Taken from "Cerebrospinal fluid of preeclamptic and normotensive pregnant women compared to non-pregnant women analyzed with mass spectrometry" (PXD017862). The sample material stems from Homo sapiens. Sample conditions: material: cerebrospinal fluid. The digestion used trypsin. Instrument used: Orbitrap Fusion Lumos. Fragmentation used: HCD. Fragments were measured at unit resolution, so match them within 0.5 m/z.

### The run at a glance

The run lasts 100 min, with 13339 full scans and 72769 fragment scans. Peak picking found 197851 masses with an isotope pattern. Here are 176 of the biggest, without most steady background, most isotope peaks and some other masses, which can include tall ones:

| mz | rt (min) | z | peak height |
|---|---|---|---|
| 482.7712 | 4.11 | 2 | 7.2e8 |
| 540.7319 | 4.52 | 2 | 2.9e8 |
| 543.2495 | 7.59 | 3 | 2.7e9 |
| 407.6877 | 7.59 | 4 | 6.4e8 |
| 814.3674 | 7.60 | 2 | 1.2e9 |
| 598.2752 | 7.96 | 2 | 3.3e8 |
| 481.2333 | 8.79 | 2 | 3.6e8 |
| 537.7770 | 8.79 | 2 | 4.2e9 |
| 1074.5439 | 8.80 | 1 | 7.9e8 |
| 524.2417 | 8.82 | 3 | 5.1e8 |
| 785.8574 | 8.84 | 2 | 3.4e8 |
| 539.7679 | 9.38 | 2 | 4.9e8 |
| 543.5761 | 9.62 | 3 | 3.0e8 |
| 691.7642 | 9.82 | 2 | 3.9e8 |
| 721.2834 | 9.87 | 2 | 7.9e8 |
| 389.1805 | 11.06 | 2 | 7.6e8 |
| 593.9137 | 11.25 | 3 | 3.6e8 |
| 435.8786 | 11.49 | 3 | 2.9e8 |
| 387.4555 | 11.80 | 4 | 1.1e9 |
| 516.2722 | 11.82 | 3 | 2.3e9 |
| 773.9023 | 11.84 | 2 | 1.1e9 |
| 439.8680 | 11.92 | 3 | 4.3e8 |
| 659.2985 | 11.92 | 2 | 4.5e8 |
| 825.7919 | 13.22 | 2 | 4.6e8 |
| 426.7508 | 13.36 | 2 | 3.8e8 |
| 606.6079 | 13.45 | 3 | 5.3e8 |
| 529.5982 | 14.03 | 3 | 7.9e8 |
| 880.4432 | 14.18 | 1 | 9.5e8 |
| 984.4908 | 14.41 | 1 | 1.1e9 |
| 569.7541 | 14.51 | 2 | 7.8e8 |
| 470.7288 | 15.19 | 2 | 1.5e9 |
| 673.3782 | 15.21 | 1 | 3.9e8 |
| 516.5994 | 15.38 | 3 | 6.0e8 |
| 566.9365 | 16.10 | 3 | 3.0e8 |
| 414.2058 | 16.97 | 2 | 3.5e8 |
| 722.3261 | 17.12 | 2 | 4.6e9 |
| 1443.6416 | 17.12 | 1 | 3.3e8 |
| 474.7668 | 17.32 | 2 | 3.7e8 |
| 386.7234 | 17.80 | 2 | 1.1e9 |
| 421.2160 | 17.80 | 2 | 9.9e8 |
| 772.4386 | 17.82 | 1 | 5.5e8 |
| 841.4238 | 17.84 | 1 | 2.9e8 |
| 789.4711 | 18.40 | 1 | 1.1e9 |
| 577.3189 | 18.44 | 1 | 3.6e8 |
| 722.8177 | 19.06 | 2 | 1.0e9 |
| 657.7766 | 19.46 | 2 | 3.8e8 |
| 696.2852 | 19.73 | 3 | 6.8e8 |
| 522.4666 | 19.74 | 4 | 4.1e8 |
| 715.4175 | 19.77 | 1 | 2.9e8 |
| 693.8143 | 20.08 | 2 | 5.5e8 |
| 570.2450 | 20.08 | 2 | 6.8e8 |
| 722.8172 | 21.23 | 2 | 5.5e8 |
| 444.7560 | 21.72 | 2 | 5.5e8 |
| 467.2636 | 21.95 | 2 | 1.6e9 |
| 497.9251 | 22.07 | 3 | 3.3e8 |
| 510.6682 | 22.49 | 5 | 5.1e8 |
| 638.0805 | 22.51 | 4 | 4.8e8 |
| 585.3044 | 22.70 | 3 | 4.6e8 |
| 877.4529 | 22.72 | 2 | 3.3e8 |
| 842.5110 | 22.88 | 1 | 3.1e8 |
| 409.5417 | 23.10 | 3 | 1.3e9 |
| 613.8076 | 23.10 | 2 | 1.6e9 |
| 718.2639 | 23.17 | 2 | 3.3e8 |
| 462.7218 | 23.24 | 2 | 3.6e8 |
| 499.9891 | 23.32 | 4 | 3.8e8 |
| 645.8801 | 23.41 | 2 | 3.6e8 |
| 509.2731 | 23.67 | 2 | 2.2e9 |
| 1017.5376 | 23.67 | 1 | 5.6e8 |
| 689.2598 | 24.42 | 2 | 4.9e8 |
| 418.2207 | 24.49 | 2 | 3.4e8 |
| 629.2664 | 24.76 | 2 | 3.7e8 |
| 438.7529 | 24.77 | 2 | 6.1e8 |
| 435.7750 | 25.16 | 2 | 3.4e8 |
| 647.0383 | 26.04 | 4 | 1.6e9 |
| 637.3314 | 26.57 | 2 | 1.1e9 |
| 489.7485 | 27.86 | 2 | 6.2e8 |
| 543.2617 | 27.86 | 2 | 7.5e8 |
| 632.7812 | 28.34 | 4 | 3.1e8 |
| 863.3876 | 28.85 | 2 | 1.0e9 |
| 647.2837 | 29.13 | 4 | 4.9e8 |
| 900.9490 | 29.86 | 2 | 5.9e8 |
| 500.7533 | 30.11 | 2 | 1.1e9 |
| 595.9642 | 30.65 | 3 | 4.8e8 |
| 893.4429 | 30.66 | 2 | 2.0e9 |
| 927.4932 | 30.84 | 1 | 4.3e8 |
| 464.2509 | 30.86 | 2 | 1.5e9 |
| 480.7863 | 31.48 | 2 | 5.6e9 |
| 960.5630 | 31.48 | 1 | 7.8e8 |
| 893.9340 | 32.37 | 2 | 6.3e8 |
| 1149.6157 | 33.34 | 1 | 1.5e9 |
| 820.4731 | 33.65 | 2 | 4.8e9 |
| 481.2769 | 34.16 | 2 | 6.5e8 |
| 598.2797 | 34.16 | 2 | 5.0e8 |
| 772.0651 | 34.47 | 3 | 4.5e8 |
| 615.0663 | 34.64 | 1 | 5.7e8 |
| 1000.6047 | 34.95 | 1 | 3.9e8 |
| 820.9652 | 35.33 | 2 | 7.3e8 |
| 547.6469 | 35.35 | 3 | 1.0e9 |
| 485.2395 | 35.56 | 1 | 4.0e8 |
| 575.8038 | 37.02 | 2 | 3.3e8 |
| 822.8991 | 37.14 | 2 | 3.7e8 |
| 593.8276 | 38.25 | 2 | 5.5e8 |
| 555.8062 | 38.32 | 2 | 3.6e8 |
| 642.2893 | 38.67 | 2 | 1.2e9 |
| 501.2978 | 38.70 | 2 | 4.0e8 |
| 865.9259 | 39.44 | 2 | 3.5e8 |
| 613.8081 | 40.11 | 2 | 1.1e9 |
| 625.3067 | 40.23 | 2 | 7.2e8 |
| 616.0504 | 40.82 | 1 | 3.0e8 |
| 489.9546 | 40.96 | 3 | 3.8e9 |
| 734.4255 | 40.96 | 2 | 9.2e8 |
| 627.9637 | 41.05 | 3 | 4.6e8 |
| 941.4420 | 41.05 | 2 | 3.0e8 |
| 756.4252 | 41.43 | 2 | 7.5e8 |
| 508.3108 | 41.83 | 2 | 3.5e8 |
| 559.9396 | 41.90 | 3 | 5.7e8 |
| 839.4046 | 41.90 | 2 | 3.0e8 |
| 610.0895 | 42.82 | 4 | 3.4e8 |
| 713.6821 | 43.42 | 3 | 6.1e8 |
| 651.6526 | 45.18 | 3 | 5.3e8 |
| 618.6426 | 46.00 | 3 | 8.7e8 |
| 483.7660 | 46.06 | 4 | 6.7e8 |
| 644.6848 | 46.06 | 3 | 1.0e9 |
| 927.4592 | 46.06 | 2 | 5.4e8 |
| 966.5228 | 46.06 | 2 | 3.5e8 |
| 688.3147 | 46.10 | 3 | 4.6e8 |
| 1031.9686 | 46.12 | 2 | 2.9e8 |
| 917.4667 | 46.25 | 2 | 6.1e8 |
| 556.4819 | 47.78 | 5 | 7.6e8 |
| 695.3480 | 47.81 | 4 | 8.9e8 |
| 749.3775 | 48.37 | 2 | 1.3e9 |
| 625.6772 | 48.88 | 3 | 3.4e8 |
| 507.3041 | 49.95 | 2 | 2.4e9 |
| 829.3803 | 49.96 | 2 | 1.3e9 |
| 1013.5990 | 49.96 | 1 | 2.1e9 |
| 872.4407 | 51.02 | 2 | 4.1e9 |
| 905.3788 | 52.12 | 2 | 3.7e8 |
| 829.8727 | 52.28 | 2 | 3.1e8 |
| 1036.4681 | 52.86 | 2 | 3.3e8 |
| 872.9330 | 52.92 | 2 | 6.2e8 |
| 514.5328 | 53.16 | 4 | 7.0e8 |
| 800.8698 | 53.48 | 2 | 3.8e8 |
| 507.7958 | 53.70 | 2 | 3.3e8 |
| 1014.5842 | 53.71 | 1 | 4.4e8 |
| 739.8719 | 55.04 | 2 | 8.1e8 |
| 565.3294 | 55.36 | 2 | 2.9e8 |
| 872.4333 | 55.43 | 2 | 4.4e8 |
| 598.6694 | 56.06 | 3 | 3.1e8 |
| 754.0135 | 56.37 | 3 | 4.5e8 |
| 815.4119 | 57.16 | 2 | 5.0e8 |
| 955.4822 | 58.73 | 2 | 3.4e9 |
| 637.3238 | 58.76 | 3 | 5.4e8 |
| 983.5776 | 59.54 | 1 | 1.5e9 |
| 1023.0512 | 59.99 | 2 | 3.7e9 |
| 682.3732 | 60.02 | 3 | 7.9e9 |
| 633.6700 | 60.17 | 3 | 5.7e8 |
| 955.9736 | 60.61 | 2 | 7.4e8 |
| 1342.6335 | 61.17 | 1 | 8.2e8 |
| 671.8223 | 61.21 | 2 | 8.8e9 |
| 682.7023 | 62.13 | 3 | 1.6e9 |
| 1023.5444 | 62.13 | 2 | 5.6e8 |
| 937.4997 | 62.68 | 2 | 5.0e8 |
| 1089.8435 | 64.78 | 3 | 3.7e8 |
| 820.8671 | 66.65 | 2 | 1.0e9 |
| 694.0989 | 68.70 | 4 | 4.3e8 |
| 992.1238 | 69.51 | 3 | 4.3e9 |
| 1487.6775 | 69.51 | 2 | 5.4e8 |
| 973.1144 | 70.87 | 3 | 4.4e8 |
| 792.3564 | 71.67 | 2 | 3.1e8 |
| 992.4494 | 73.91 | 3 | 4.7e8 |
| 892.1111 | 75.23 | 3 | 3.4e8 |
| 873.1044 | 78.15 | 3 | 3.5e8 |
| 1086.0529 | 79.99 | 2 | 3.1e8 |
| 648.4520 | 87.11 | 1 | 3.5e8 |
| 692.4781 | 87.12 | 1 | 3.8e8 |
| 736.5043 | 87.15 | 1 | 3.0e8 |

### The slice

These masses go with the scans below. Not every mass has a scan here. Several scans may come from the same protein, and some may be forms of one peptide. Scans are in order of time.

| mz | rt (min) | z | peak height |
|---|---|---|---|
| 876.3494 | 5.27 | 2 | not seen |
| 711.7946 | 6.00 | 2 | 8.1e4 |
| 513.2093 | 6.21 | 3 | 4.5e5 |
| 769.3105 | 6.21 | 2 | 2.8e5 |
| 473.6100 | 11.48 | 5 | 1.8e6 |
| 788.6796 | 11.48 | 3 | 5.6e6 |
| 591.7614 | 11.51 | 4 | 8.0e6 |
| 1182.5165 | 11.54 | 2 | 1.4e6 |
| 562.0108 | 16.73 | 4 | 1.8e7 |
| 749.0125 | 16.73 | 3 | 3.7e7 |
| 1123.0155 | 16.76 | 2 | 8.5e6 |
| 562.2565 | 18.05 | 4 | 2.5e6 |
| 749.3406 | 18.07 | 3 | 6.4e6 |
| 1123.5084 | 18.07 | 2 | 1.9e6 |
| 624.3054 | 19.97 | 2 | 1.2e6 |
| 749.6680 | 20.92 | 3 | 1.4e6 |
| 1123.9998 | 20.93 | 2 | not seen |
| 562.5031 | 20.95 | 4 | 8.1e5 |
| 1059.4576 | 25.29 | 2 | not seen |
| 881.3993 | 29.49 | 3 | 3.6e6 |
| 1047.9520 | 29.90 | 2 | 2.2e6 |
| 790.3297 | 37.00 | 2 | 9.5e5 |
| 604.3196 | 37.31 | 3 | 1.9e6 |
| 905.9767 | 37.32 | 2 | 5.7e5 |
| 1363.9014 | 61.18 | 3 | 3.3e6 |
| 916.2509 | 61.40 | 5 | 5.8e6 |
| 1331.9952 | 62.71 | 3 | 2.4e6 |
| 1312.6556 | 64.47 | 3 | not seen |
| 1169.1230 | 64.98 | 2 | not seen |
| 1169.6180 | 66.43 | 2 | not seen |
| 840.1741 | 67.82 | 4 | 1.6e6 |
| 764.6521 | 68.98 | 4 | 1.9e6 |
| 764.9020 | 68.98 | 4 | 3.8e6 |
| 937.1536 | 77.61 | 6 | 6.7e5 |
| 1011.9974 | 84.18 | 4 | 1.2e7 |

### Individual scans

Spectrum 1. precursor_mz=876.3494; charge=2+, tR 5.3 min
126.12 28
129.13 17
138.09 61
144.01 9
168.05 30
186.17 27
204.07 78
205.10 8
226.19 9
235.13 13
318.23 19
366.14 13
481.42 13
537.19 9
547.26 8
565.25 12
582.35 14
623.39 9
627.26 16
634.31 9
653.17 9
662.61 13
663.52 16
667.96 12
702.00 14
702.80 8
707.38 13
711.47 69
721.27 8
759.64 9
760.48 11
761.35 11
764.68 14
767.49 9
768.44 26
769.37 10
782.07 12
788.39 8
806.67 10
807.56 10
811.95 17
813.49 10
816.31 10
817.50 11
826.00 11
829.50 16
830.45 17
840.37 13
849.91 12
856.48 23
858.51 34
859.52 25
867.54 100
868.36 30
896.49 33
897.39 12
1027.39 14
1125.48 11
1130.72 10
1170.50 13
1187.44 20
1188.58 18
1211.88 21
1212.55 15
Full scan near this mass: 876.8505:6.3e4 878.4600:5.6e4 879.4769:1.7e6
Top hit: ESNPHC[+57.0215]GSDGQ[+0.9840]TYGNK
ID confidence: possible
Alternative assignments: none found
Assigned peaks:
129.13 y1-H2O
318.23 y3
481.42 y4
547.26 b5-H2O
565.25 b5
582.35 y5
707.38 b6-H2O
711.47 y6 or y13^2+
768.44 y7
769.37 y7 iso1
811.95 y15^2+
867.54 precursor-H2O^2+
1027.39 y10
1170.50 b11
1187.44 y11
1188.58 y11 iso1

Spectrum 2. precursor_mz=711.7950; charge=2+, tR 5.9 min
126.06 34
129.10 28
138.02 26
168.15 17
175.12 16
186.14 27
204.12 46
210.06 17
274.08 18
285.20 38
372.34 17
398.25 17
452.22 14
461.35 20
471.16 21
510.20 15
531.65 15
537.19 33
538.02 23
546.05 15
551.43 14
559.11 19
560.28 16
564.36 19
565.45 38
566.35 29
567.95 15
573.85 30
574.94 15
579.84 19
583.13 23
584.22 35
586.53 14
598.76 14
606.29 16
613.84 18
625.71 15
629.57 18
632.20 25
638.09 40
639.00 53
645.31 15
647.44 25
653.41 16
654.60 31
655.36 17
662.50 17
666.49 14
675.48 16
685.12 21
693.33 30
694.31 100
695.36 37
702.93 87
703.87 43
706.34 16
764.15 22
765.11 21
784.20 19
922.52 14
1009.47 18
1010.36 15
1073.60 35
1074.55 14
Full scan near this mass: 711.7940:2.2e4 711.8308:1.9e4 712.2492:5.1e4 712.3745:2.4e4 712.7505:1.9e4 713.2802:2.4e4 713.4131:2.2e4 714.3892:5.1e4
Top hit: EFHSHEFHSHE
ID confidence: confident
Alternative assignments: none found
Assigned peaks:
285.20 y2
372.34 y3
573.85 y9^2+
647.44 y10^2+
702.93 precursor-H2O^2+
922.52 y7
1009.47 y8
1010.36 y8 iso1

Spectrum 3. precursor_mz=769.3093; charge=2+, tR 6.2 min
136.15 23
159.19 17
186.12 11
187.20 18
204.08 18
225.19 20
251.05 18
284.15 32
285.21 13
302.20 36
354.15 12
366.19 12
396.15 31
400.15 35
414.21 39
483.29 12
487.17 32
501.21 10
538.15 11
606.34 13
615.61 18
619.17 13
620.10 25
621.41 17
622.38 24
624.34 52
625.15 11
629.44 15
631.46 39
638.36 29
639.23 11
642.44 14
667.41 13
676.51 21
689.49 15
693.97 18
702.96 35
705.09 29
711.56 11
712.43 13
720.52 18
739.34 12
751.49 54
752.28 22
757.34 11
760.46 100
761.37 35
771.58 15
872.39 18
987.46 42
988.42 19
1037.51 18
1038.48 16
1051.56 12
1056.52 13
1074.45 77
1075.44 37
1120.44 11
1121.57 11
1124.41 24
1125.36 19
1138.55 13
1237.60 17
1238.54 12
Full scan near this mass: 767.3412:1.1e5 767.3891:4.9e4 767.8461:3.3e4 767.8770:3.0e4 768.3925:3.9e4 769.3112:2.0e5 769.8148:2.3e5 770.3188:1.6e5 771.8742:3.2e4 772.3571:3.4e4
Compared with scan 2, this peptide measures about 115.03 Da heavier. Shifted by that mass, divided by the ion's charge: that scan's y2 to 400.15 (y3 here), y3 to 487.17 (y4 here), y7 to 1037.51 (y8 here), y8 to 1124.41 (y9 here), y9^2+ to 631.46 (y10^2+ here).
Top hit: EFHSHEFHSHED
ID confidence: confident
Alternative assignments: none found
Assigned peaks:
396.15 b3-H2O
400.15 y3
414.21 b3
483.29 b4-H2O
487.17 y4
501.21 b4
624.34 y5
625.15 y5 iso1
631.46 y10^2+
638.36 b5
639.23 b5 iso1
702.96 b11^2+
705.09 y11^2+
739.34 a6
760.46 precursor-H2O^2+
1037.51 y8
1051.56 b8
1120.44 b9-H2O
1124.41 y9
1125.36 y9 iso1
1138.55 b9

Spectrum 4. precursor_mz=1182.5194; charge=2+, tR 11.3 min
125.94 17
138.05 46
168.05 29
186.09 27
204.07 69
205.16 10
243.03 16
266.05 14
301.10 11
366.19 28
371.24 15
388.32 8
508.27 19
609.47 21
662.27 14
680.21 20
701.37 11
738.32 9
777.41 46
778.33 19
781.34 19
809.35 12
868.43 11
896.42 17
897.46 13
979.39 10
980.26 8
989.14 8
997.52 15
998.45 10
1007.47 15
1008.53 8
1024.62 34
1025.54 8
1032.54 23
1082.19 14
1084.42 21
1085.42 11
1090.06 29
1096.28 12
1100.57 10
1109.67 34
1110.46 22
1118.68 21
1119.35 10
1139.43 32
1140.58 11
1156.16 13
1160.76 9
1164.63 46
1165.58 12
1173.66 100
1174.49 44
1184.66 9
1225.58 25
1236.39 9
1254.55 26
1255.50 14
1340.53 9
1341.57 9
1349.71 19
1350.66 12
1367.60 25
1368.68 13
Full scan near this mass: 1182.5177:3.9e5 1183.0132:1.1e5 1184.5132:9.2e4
Top hit: GKDSYETSQ[+0.9840]LDDQSAETHSHK
ID confidence: confident
Alternative assignments: none found
Assigned peaks:
168.05 b2-H2O
186.09 b2
301.10 b3
371.24 y3
388.32 b4
508.27 y4
662.27 b6-H2O
680.21 b6
738.32 y6
781.34 b7
809.35 y7
868.43 b8
896.42 y8
897.46 y8 iso1
979.39 b9-H2O
989.14 y17^2+
997.52 b9 or b18^2+
1007.47 y9-NH3
1008.53 y9-NH3 iso1
1024.62 y9
1025.54 y9 iso1
1032.54 y18^2+
1090.06 y19^2+
1109.67 b20^2+
1139.43 y10
1140.58 y10 iso1
1173.66 precursor-H2O^2+
1225.58 b11
1254.55 y11
1255.50 y11 iso1
1340.53 b12
1341.57 b12 iso1
1367.60 y12
1368.68 y12 iso1

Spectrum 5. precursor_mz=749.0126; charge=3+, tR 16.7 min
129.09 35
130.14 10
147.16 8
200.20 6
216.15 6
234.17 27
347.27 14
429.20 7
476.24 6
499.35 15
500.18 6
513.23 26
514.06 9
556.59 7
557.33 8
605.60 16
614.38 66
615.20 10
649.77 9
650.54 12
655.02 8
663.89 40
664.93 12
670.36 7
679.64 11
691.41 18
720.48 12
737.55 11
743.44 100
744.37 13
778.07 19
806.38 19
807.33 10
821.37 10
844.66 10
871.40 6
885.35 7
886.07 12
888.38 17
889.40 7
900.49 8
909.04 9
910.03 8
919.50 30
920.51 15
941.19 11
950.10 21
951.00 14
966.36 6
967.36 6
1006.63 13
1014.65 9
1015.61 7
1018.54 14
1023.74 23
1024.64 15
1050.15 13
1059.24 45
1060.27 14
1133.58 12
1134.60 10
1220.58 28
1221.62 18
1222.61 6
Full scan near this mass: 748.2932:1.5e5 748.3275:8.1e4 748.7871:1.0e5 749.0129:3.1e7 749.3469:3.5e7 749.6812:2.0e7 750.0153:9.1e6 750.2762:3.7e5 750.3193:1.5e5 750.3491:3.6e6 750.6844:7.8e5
Top hit: KANDESNEHSDVIDSQELSK
ID confidence: confident
Alternative assignments: none found
Assigned peaks:
129.09 y1-H2O
147.16 y1
200.20 b2
216.15 y2-H2O
234.17 y2
347.27 y3
429.20 b4
476.24 y4
614.38 b11^2+
655.02 b12-H2O^2+
663.89 b12^2+
670.36 y12-H2O^2+
679.64 y12^2+
691.41 y6
720.48 b13^2+
778.07 b14^2+
806.38 y7
807.33 y7 iso1
821.37 b15^2+
844.66 y15^2+
871.40 b8-NH3
885.35 b16^2+
888.38 b8
889.40 b8 iso1
909.04 y16^2+
919.50 y8
920.51 y8 iso1
950.10 b17^2+
966.36 y17^2+
1006.63 b18^2+
1014.65 y18-H2O^2+
1018.54 y9
1023.74 y18^2+
1050.15 b19^2+ or y19-H2O^2+
1059.24 y19^2+
1133.58 y10
1134.60 y10 iso1
1220.58 y11
1221.62 y11 iso1

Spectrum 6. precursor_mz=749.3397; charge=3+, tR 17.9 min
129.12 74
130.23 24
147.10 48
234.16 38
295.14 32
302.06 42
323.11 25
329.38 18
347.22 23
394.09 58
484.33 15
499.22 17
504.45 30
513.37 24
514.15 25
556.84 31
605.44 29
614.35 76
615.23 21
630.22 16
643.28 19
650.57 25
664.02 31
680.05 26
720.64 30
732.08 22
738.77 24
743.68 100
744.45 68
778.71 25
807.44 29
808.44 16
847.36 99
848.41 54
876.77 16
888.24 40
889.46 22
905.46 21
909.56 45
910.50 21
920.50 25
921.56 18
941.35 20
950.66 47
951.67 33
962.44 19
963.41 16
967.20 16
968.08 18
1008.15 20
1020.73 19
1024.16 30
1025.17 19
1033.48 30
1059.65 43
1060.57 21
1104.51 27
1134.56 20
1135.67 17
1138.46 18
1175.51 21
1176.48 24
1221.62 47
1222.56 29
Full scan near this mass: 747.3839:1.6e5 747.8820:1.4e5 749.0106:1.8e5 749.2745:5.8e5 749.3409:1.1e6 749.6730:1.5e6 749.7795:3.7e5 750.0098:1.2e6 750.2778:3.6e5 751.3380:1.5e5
Against scan 5, this peptide measures about 0.98 Da heavier. Shared peaks include that scan's b12^2+, b13^2+, y1, y2, y3, y12^2+, y18^2+ and y19^2+.
Top hit: KANDESNEHSDVIDSQ[+0.9840]ELSK
ID confidence: probable
Alternative assignments: none found
Assigned peaks:
129.12 y1-H2O
147.10 y1
234.16 y2
323.11 b6^2+
347.22 y3
513.37 b9^2+
556.84 b10^2+
605.44 y5 or b11-H2O^2+
614.35 b11^2+
664.02 b12^2+
680.05 y12^2+
720.64 b13^2+
743.68 precursor-H2O^3+
807.44 y7
808.44 y7 iso1
888.24 b8
909.56 y16^2+
920.50 y8
921.56 y8 iso1
950.66 b17^2+
967.20 y17^2+
1024.16 y18^2+
1059.65 y19^2+
1134.56 y10
1135.67 y10 iso1
1221.62 y11
1222.56 y11 iso1

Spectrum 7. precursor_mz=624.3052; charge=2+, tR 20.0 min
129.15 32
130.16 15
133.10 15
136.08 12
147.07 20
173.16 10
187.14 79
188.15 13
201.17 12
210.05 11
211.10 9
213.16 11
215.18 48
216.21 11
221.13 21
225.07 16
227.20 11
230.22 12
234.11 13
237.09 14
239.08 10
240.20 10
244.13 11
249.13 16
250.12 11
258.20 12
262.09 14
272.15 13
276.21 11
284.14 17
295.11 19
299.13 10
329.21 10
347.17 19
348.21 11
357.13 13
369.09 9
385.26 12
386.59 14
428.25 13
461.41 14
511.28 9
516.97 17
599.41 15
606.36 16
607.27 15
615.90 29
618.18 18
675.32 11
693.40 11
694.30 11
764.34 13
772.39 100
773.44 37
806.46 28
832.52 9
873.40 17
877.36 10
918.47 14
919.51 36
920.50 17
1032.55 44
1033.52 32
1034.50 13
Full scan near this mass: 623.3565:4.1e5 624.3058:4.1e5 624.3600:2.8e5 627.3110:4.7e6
Top hit: LTC[+57.0215]TPGSGELGR
ID confidence: likely
Alternative assignments: none found
Assigned peaks:
187.14 a2
215.18 b2
347.17 a3
357.13 b3-H2O
618.18 y6
675.32 y7
772.39 y8
773.44 y8 iso1
873.40 y9

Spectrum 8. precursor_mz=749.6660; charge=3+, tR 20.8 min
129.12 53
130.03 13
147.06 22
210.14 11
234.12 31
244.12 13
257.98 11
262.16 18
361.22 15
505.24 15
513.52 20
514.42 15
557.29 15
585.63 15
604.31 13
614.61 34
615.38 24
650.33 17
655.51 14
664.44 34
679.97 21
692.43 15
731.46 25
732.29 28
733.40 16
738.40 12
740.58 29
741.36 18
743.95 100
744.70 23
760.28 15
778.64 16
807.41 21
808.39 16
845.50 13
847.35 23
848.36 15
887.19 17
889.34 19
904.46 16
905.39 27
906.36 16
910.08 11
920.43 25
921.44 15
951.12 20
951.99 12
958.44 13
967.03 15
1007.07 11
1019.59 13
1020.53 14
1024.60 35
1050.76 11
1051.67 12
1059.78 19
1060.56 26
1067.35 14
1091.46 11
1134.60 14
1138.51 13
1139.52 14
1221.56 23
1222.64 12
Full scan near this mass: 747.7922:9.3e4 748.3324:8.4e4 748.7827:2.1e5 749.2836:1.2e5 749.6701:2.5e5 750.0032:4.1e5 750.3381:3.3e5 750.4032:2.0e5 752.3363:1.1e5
Relative to scan 6, this peptide measures about 0.98 Da heavier. Shared peaks include scan 6's y1, y2, y7, y8, y10, y11, y12^2+ and y18^2+.
Top hit: KANDESN[+0.9840]EHSDVIDSQ[+0.9840]ELSK
ID confidence: probable
Alternative assignments: KAN[+0.9840]DESNEHSDVIDSQ[+0.9840]ELSK - unlikely
Localization is not certain.
Assigned peaks for the leading candidate:
129.12 y1-H2O
147.06 y1
234.12 y2
557.29 b10^2+
614.61 b11^2+
664.44 b12^2+
679.97 y12^2+
692.43 y6
732.29 a7
743.95 precursor-H2O^3+
760.28 b7
778.64 b14^2+
807.41 y7
845.50 y15^2+
889.34 b8
910.08 y16^2+
920.43 y8
921.44 y8 iso1
951.12 b17^2+
1019.59 y9
1024.60 y18^2+
1134.60 y10
1221.56 y11
1222.64 y11 iso1

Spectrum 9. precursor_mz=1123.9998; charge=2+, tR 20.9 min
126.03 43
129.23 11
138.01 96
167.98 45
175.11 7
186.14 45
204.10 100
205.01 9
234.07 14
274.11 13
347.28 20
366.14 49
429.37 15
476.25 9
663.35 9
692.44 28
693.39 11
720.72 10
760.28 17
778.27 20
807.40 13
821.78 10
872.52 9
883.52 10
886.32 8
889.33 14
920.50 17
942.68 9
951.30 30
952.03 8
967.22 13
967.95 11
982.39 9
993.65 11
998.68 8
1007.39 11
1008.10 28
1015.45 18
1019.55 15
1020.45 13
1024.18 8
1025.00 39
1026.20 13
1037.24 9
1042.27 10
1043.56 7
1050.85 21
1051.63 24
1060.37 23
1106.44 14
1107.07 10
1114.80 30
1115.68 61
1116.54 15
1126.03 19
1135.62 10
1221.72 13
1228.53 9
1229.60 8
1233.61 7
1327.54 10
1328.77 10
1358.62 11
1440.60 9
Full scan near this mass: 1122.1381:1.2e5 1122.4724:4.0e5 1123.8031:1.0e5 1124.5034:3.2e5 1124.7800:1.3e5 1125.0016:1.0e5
The same neutral mass as scan 8, in a different charge state and at about the same time. Shared peaks include scan 8's b7, b8, y2, y6, y7, y8, y9 and y11.
Top hit: KANDESN[+0.9840]EHSDVIDSQ[+0.9840]ELSK
ID confidence: probable
Alternative assignments: KAN[+0.9840]DESNEHSDVIDSQ[+0.9840]ELSK - unlikely
Localization is not certain.
Assigned peaks for the leading candidate:
129.23 y1-H2O
234.07 y2
347.28 y3
429.37 b4
476.25 y4
692.44 y6
693.39 y6 iso1
760.28 b7
807.40 y7
889.33 b8
920.50 y8
1019.55 y9
1221.72 y11
1228.53 b11
1229.60 b11 iso1
1327.54 b12
1358.62 y12
1440.60 b13

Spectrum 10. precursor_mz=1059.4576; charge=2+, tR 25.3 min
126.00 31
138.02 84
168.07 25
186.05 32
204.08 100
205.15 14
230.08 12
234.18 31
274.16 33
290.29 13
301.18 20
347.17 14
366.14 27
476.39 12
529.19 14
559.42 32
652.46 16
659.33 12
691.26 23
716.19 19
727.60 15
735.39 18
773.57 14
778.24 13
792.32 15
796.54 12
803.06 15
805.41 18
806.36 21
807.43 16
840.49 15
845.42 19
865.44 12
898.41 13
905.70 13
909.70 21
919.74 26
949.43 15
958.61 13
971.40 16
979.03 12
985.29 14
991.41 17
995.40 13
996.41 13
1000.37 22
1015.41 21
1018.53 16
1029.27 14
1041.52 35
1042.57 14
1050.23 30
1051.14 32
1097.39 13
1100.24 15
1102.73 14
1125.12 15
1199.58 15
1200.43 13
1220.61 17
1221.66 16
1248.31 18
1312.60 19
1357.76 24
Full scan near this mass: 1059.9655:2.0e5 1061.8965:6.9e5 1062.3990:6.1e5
Relative to scan 6, the neutral mass is about 128.10 Da lighter. The peaks in common include scan 6's y2, y3 and y16^2+.
Top hit: ANDESN[+0.9840]EHSDVIDSQELSK
ID confidence: probable
Alternative assignments: none found
Assigned peaks:
168.07 b2-H2O
186.05 b2
234.18 y2
301.18 b3
347.17 y3
476.39 y4
691.26 y6
806.36 y7
898.41 b8
909.70 y16^2+
919.74 y8
985.29 b9
1018.53 y9
1100.24 b10
1199.58 b11
1200.43 b11 iso1
1220.61 y11
1221.66 y11 iso1
1312.60 b12
1357.76 y12

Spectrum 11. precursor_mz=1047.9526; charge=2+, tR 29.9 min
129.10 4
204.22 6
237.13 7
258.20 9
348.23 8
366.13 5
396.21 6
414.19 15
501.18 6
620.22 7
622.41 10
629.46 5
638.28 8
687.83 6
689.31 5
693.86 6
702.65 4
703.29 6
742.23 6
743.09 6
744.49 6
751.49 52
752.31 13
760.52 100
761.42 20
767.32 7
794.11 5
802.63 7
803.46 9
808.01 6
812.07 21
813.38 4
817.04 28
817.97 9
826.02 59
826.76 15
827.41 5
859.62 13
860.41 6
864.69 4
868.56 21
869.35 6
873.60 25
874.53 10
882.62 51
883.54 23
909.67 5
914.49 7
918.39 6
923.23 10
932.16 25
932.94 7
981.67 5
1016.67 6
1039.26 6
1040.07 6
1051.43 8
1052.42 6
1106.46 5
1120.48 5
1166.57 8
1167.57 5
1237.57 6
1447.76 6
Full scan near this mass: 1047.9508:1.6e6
Against scan 3, the neutral mass is about 557.29 Da heavier. Recurring here: that scan's b3, b4, b5 and b8.
Top hit: EFHSHEFHSHEDMLVVD
ID confidence: confident
Alternative assignments: none found
Assigned peaks:
396.21 b3-H2O
414.19 b3
501.18 b4
620.22 b5-H2O
638.28 b5
751.49 b12-H2O^2+
760.52 b12^2+
767.32 b6
817.04 b13-H2O^2+
826.02 b13^2+
873.60 b14-H2O^2+
882.62 b14^2+
914.49 b7
932.16 b15^2+
1051.43 b8
1052.42 b8 iso1
1120.48 b9-H2O

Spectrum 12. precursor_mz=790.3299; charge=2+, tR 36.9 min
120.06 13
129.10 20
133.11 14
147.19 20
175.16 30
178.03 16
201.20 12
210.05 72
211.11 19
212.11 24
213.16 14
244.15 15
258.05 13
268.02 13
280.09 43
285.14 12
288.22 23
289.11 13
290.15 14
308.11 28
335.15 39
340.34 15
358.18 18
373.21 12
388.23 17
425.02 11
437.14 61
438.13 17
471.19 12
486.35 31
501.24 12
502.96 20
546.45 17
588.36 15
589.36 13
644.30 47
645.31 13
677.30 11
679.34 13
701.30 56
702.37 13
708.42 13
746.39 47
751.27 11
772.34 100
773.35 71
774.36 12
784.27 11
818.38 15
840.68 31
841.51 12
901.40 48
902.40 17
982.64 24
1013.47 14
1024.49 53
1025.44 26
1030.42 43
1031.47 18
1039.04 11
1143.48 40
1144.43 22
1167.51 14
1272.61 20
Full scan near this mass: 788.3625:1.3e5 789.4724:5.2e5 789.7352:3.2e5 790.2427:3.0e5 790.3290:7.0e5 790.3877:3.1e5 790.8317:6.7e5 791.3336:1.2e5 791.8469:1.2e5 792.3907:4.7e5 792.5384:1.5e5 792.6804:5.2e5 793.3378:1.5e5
Top hit: C[+57.0215]FELQ[+0.9840]EAGPPDC[+57.0215]R
ID confidence: confident
Alternative assignments: none found
Assigned peaks:
120.06 imm(F)
133.11 a1
175.16 y1
280.09 a2
290.15 b2-H2O
308.11 b2
335.15 y2
437.14 b3
438.13 b3 iso1
644.30 y5
645.31 y5 iso1
679.34 b5
701.30 y6
702.37 y6 iso1
772.34 y7
901.40 y8
902.40 y8 iso1
1030.42 y9
1031.47 y9 iso1
1143.48 y10
1144.43 y10 iso1
1272.61 y11

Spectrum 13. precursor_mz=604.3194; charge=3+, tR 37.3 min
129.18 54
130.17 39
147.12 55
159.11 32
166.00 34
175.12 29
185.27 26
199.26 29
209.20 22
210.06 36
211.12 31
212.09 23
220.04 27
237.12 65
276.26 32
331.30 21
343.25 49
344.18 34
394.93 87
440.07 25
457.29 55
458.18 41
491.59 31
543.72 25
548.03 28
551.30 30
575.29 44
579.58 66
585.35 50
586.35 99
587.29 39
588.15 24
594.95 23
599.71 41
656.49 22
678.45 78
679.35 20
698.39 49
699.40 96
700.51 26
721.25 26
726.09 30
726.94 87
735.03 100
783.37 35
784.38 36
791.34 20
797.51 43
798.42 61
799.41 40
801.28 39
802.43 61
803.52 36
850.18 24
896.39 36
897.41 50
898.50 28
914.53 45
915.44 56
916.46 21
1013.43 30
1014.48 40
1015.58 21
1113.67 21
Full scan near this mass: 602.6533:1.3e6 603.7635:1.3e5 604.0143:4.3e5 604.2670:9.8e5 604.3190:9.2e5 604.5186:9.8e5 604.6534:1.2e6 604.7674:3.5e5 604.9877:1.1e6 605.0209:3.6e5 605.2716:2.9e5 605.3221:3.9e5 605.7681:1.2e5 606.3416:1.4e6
Top hit: LHQ[+0.9840]YDGSIVVIQNPAR
ID confidence: probable
Alternative assignments: none found
Assigned peaks:
175.12 y1
343.25 y3
457.29 y4
585.35 y5
698.39 y6
726.09 b13-H2O^2+
735.03 b13^2+
783.37 b14^2+
784.38 b7-H2O
797.51 y7
802.43 b7
803.52 b7 iso1
915.44 b8
916.46 b8 iso1
1014.48 b9
1015.58 b9 iso1
1113.67 b10

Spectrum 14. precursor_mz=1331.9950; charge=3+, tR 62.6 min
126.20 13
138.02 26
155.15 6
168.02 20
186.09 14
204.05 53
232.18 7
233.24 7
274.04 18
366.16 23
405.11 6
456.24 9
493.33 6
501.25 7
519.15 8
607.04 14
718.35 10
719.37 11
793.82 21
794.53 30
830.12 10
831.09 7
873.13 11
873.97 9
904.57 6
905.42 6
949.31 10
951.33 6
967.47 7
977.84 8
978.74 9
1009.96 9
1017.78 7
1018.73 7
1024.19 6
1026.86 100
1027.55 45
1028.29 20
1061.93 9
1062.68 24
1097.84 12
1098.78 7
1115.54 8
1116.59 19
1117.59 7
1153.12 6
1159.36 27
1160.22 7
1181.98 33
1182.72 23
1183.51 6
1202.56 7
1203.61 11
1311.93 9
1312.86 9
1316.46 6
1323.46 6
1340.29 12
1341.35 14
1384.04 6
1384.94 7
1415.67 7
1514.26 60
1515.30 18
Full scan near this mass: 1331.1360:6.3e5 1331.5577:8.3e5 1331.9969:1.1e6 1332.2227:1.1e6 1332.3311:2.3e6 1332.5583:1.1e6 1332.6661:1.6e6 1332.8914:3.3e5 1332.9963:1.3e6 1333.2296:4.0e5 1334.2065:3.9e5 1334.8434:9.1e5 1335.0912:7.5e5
Top hit: GPYSNPYSTPYSGPYPAAAPPLSAPNYPTISRPLIC[+57.0215]R with an M+1 precursor
ID confidence: possible
Alternative assignments: GPYSNPYSTPYSGPYPAAAPPLSAPN[+0.9840]YPTISRPLIC[+57.0215]R - unlikely
Deamidation and a 13C precursor both add about 1 Da.
Assigned peaks for the leading candidate:
155.15 b2
168.02 y2^2+
405.11 b4
501.25 b5-H2O
519.15 b5
607.04 y10^2+
793.82 y13^2+
873.13 y15^2+
949.31 b9-H2O
967.47 b9
1009.96 y28^3+
1017.78 y18-H2O^2+
1026.86 y18^2+
1061.93 y19^2+
1097.84 y20^2+
1115.54 y9
1159.36 y32^3+ or b23-H2O^2+
1181.98 y22^2+
1311.93 y24^2+
1340.29 y25^2+
1384.04 y26^2+
1514.26 y28^2+

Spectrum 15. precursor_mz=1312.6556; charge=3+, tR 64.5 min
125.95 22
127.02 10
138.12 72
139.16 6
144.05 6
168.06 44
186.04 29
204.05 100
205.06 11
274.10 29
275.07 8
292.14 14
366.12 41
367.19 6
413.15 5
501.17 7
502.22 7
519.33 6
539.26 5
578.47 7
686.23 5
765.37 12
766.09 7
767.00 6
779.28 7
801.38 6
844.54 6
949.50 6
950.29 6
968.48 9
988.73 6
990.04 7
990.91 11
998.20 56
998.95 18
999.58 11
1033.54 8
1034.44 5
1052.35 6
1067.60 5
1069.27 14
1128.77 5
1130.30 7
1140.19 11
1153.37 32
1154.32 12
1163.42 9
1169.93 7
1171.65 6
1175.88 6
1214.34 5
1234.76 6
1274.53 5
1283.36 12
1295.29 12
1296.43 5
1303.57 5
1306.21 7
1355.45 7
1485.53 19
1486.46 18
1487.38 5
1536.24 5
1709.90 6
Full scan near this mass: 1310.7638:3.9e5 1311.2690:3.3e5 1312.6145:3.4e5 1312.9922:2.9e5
Top hit: GPYSNPYSTPYSGPYPAAAPPLSAPNYPTISRPLICR
ID confidence: probable
Alternative assignments: none found
Assigned peaks:
501.17 b5-H2O
502.22 b5-NH3
519.33 b5
578.47 y10^2+
765.37 y13^2+
779.28 b7
990.91 y28^3+
998.20 y18^2+
1033.54 y19^2+
1069.27 y20^2+
1140.19 y32^3+
1153.37 y22^2+
1234.76 y23^2+
1283.36 y24^2+
1355.45 y26^2+
1485.53 y28^2+

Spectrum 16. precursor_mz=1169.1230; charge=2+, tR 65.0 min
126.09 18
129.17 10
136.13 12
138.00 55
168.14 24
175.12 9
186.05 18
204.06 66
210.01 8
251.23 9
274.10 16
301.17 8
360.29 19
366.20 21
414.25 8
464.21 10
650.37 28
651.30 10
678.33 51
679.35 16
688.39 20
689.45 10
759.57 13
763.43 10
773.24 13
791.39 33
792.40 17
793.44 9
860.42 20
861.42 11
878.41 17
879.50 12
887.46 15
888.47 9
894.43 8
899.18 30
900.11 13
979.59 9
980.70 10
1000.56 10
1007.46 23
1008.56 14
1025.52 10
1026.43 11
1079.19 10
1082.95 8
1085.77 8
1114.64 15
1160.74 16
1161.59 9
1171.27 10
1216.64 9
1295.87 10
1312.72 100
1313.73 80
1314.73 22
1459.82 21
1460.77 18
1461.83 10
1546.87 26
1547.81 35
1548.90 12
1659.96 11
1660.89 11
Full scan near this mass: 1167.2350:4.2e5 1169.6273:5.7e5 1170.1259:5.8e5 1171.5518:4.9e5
Top hit: ITYYHLSFPTNIQAPAVVFR
ID confidence: confident
Alternative assignments: none found
Assigned peaks:
136.13 imm(Y)
175.12 y1
360.29 b3-H2O
650.37 a5
678.33 b5
679.35 b5 iso1
688.39 y6
689.45 y6 iso1
759.57 y7
763.43 a6
791.39 b6
792.40 b6 iso1
860.42 b7-H2O
861.42 b7-H2O iso1
878.41 b7
887.46 y8
888.47 y8 iso1
899.18 y16^2+
980.70 y17^2+
1000.56 y9
1007.46 b8-H2O
1008.56 b8-H2O iso1
1025.52 b8
1114.64 y10
1312.72 y12
1313.73 y12 iso1
1459.82 y13
1460.77 y13 iso1
1546.87 y14
1659.96 y15
1660.89 y15 iso1

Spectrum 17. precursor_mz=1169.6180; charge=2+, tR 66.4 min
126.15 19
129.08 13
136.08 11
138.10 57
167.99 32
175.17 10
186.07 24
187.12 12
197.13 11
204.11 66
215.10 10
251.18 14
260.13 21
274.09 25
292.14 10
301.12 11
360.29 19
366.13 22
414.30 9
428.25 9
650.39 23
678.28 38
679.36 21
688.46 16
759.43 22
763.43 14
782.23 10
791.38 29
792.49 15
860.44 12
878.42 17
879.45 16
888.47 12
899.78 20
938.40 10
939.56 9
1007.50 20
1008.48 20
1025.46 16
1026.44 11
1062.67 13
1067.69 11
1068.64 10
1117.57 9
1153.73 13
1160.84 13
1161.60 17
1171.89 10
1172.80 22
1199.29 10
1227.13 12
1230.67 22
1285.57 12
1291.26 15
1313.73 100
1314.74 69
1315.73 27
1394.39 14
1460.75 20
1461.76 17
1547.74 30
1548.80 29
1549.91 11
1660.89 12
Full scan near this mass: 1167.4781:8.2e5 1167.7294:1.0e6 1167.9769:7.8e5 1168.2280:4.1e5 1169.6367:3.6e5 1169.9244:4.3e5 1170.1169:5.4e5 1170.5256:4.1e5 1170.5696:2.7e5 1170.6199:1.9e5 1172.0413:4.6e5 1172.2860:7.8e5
Compared with scan 16, the neutral mass is about 0.99 Da heavier. Recurring here: that scan's b5, b6, b7, b8, y1, y6 and y7.
Top hit: ITYYHLSFPTNIQ[+0.9840]APAVVFR
ID confidence: confident
Alternative assignments: none found
Assigned peaks:
136.08 imm(Y)
175.17 y1
197.13 b2-H2O
215.10 b2
360.29 b3-H2O
650.39 a5
678.28 b5
679.36 b5 iso1
688.46 y6
759.43 y7
763.43 a6
791.38 b6
792.49 b6 iso1
860.44 b7-H2O
878.42 b7
888.47 y8
1007.50 b8-H2O
1025.46 b8
1026.44 b8 iso1
1062.67 y18^2+
1160.84 precursor-H2O^2+
1313.73 y12
1314.74 y12 iso1
1460.75 y13
1461.76 y13 iso1
1547.74 y14
1548.80 y14 iso1
1660.89 y15

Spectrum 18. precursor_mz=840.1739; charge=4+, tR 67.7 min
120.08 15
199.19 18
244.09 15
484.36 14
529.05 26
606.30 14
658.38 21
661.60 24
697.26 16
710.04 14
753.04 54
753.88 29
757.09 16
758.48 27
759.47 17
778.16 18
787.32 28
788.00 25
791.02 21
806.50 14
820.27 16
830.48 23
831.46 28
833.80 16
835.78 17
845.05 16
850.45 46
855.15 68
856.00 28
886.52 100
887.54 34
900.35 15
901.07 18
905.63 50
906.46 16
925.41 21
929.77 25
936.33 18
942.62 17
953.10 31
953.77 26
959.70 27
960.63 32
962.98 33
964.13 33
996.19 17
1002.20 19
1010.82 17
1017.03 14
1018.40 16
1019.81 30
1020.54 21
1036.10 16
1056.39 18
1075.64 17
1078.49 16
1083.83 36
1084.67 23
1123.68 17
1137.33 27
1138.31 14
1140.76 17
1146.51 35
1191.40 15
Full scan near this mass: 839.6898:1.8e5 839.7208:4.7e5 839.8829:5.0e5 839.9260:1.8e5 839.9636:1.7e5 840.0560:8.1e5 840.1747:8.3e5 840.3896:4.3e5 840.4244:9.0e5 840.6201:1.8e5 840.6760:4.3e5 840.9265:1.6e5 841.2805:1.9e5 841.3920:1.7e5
Top hit: FTLSC[+57.0215]AEPATLQLDTPVADDRWHMVLLTR with an M+1 precursor
ID confidence: likely
Alternative assignments: FTLSC[+57.0215]AEPATLQ[+0.9840]LDTPVADDRWHMVLLTR - unlikely
Deamidation and a 13C precursor both add about 1 Da.
Assigned peaks for the leading candidate:
120.08 imm(F)
484.36 y4-H2O
606.30 y9^2+
757.09 y12^2+
806.50 y13^2+
835.78 precursor-H2O^4+
850.45 y22^3+
855.15 y14^2+
905.63 y15^2+
962.98 y16^2+
1019.81 y17^2+
1078.49 b10
1083.83 y18^2+

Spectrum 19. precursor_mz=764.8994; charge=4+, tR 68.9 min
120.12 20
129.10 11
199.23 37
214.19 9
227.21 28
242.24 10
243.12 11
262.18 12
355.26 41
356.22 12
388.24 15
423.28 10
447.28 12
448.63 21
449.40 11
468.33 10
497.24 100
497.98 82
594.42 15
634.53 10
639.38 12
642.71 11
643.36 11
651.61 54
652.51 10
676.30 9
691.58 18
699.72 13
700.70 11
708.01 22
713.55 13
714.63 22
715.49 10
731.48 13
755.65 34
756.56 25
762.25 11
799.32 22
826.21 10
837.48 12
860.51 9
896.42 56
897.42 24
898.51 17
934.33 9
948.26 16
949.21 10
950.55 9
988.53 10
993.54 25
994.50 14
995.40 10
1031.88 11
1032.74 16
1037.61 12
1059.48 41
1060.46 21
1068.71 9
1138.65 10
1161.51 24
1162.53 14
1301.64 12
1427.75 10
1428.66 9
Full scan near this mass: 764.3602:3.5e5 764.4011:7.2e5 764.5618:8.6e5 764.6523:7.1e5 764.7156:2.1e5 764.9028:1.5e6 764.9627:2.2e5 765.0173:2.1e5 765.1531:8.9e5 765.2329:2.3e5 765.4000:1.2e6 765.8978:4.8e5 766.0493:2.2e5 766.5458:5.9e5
Top hit: LLQLPLGFLYVHHTYVPAPPC[+57.0215]TDFTR with an M+1 precursor
ID confidence: likely
Alternative assignments: none found
Assigned peaks:
120.12 imm(F)
199.23 a2
227.21 b2
355.26 b3
356.22 b3 iso1
423.28 y3
468.33 b4
497.24 y8^2+
639.38 y5
799.32 y6
896.42 y7
897.42 y7 iso1
948.26 b16^2+
993.54 y8
994.50 y8 iso1
1161.51 y10
1162.53 y10 iso1

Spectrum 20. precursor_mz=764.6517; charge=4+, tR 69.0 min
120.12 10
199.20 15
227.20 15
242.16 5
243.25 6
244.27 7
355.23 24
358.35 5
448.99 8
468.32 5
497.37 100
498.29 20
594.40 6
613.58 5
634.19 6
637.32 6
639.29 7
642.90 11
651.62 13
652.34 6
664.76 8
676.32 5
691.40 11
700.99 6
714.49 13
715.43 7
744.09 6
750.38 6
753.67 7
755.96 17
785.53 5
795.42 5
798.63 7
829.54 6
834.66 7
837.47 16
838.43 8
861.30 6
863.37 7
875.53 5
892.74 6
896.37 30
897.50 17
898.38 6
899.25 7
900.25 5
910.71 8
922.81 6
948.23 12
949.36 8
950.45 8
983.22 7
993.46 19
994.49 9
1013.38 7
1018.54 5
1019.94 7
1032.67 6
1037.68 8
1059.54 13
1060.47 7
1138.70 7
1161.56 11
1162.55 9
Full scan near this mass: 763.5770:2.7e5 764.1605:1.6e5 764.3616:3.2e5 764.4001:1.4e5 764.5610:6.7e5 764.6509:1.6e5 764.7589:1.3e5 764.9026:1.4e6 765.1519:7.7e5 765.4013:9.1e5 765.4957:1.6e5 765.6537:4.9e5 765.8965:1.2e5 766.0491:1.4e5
Top hit: LLQLPLGFLYVHHTYVPAPPC[+57.0215]TDFTR
ID confidence: probable
Alternative assignments: none found
Assigned peaks:
120.12 imm(F)
199.20 a2
227.20 b2
355.23 b3
468.32 b4
497.37 y8^2+
639.29 y5
896.37 y7
897.50 y7 iso1
948.23 b16^2+
993.46 y8
994.49 y8 iso1
1161.56 y10
1162.55 y10 iso1

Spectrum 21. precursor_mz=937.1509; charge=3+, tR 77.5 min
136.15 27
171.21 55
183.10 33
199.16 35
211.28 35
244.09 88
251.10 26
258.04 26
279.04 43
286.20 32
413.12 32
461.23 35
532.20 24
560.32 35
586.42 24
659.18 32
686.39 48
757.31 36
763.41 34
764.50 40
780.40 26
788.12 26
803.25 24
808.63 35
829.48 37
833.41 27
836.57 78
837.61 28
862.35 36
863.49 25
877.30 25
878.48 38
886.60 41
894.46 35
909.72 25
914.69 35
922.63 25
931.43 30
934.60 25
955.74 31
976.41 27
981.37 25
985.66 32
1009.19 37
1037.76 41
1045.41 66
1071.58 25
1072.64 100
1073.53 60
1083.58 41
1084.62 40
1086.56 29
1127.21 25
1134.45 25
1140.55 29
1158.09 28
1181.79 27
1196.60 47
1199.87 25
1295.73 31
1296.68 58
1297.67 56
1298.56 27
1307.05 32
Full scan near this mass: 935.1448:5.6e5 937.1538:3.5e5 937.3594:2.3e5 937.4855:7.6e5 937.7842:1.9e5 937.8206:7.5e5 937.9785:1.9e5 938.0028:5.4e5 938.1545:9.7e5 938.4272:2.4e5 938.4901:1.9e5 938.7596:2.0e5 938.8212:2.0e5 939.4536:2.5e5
Top hit: no confident match

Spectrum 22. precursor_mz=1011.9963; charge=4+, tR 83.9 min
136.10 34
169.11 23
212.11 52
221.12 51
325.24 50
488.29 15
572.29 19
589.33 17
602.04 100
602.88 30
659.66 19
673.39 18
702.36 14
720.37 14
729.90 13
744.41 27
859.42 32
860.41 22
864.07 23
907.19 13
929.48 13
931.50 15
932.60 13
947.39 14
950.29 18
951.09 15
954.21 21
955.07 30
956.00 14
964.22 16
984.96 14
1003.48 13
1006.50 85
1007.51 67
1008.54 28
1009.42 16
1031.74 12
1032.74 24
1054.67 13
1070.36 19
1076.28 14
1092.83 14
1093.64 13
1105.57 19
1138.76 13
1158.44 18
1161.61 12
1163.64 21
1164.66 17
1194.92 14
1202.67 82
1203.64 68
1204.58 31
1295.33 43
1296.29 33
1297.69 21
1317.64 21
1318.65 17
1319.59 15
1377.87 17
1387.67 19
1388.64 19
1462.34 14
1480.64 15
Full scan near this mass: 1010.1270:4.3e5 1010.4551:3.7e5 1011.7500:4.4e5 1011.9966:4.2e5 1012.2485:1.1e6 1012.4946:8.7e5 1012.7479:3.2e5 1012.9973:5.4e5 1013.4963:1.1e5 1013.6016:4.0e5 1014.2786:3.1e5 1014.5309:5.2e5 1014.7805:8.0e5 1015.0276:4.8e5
Top hit: TFPNLYTLATGLYPESHGIVGNSMYDPVFDATFHLR with an M+1 precursor
ID confidence: probable
Alternative assignments: none found
Assigned peaks:
136.10 imm(Y)
221.12 a2
572.29 y4
602.04 y10^2+
673.39 y5
744.41 y6
859.42 y7
860.41 y7 iso1
864.07 y23^3+
907.19 y15^2+
984.96 y17^2+
1003.48 b9-H2O
1006.50 y8
1007.51 y8 iso1
1070.36 y19^2+
1105.57 y9
1138.76 y20^2+
1161.61 b11-H2O
1202.67 y10
1203.64 y10 iso1
1295.33 y23^2+
1317.64 y11
1318.65 y11 iso1
1480.64 y12

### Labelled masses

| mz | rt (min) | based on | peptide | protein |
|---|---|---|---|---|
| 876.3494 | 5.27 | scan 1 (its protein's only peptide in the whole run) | ESNPHC[+57.0215]GSDGQ[+0.9840]TYGNK (only a guess) | SPINK6, if the peptide is right (rests on one peptide) |
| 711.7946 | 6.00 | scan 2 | EFHSHEFHSHE | SPP1 |
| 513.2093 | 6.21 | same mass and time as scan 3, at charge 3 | EFHSHEFHSHED | SPP1 |
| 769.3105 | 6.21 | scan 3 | EFHSHEFHSHED | SPP1 |
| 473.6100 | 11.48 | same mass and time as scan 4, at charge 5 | GKDSYETSQ[+0.9840]LDDQSAETHSHK | SPP1 |
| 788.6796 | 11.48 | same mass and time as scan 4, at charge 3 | GKDSYETSQ[+0.9840]LDDQSAETHSHK | SPP1 |
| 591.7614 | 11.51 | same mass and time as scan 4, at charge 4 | GKDSYETSQ[+0.9840]LDDQSAETHSHK | SPP1 |
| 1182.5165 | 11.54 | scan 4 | GKDSYETSQ[+0.9840]LDDQSAETHSHK | SPP1 |
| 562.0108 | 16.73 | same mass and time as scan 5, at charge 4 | KANDESNEHSDVIDSQELSK | SPP1 |
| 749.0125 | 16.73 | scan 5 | KANDESNEHSDVIDSQELSK | SPP1 |
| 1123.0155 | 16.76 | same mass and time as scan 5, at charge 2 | KANDESNEHSDVIDSQELSK | SPP1 |
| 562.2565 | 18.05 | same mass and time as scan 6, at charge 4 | KANDESNEHSDVIDSQ[+0.9840]ELSK | SPP1 |
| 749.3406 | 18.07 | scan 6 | KANDESNEHSDVIDSQ[+0.9840]ELSK | SPP1 |
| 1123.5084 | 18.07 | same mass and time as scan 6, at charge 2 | KANDESNEHSDVIDSQ[+0.9840]ELSK | SPP1 |
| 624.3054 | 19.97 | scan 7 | LTC[+57.0215]TPGSGELGR (uncertain) | ABCA2, if the peptide is right |
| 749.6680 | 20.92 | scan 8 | KANDESN[+0.9840]EHSDVIDSQ[+0.9840]ELSK (site uncertain) | SPP1 |
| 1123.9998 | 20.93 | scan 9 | KANDESN[+0.9840]EHSDVIDSQ[+0.9840]ELSK (site uncertain) | SPP1 |
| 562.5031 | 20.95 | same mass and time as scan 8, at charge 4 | KANDESN[+0.9840]EHSDVIDSQ[+0.9840]ELSK (site uncertain) | SPP1 |
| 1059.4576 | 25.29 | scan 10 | ANDESN[+0.9840]EHSDVIDSQELSK | SPP1 |
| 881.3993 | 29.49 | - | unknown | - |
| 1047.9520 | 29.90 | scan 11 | EFHSHEFHSHEDMLVVD | SPP1 |
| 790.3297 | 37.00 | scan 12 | C[+57.0215]FELQ[+0.9840]EAGPPDC[+57.0215]R | ENPP2 |
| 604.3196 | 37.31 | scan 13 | LHQ[+0.9840]YDGSIVVIQNPAR | CADM4 |
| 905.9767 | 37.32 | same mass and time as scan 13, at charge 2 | LHQ[+0.9840]YDGSIVVIQNPAR | CADM4 |
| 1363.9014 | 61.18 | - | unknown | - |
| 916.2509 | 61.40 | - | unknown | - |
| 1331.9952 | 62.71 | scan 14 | GPYSNPYSTPYSGPYPAAAPPLSAPNYPTISRPLIC[+57.0215]R with an M+1 precursor (uncertain) | FBLN5 |
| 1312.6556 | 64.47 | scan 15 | GPYSNPYSTPYSGPYPAAAPPLSAPNYPTISRPLICR | FBLN5 |
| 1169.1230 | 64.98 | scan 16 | ITYYHLSFPTNIQAPAVVFR | FBLN1 |
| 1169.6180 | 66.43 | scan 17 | ITYYHLSFPTNIQ[+0.9840]APAVVFR | FBLN1 |
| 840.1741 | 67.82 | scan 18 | FTLSC[+57.0215]AEPATLQLDTPVADDRWHMVLLTR with an M+1 precursor (uncertain) | NRXN2 |
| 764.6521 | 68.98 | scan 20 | LLQLPLGFLYVHHTYVPAPPC[+57.0215]TDFTR | PGLYRP2 |
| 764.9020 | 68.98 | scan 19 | LLQLPLGFLYVHHTYVPAPPC[+57.0215]TDFTR with an M+1 precursor (uncertain) | PGLYRP2, if the peptide is right |
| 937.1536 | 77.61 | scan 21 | unknown | - |
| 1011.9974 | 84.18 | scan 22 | TFPNLYTLATGLYPESHGIVGNSMYDPVFDATFHLR with an M+1 precursor | ENPP2 |

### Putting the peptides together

- Scans 2, 3, 4, 5, 6, 8, 9, 10 and 11: 6 peptides of Osteopontin (SPP1, P10451). These scans cover residues 221-241, 249-268 and 272-288 of its 314 residues.
- Scans 12 and 22: 2 peptides of Autotaxin (ENPP2, Q13822). These scans cover residues 63-75 and 210-245 of its 863 residues.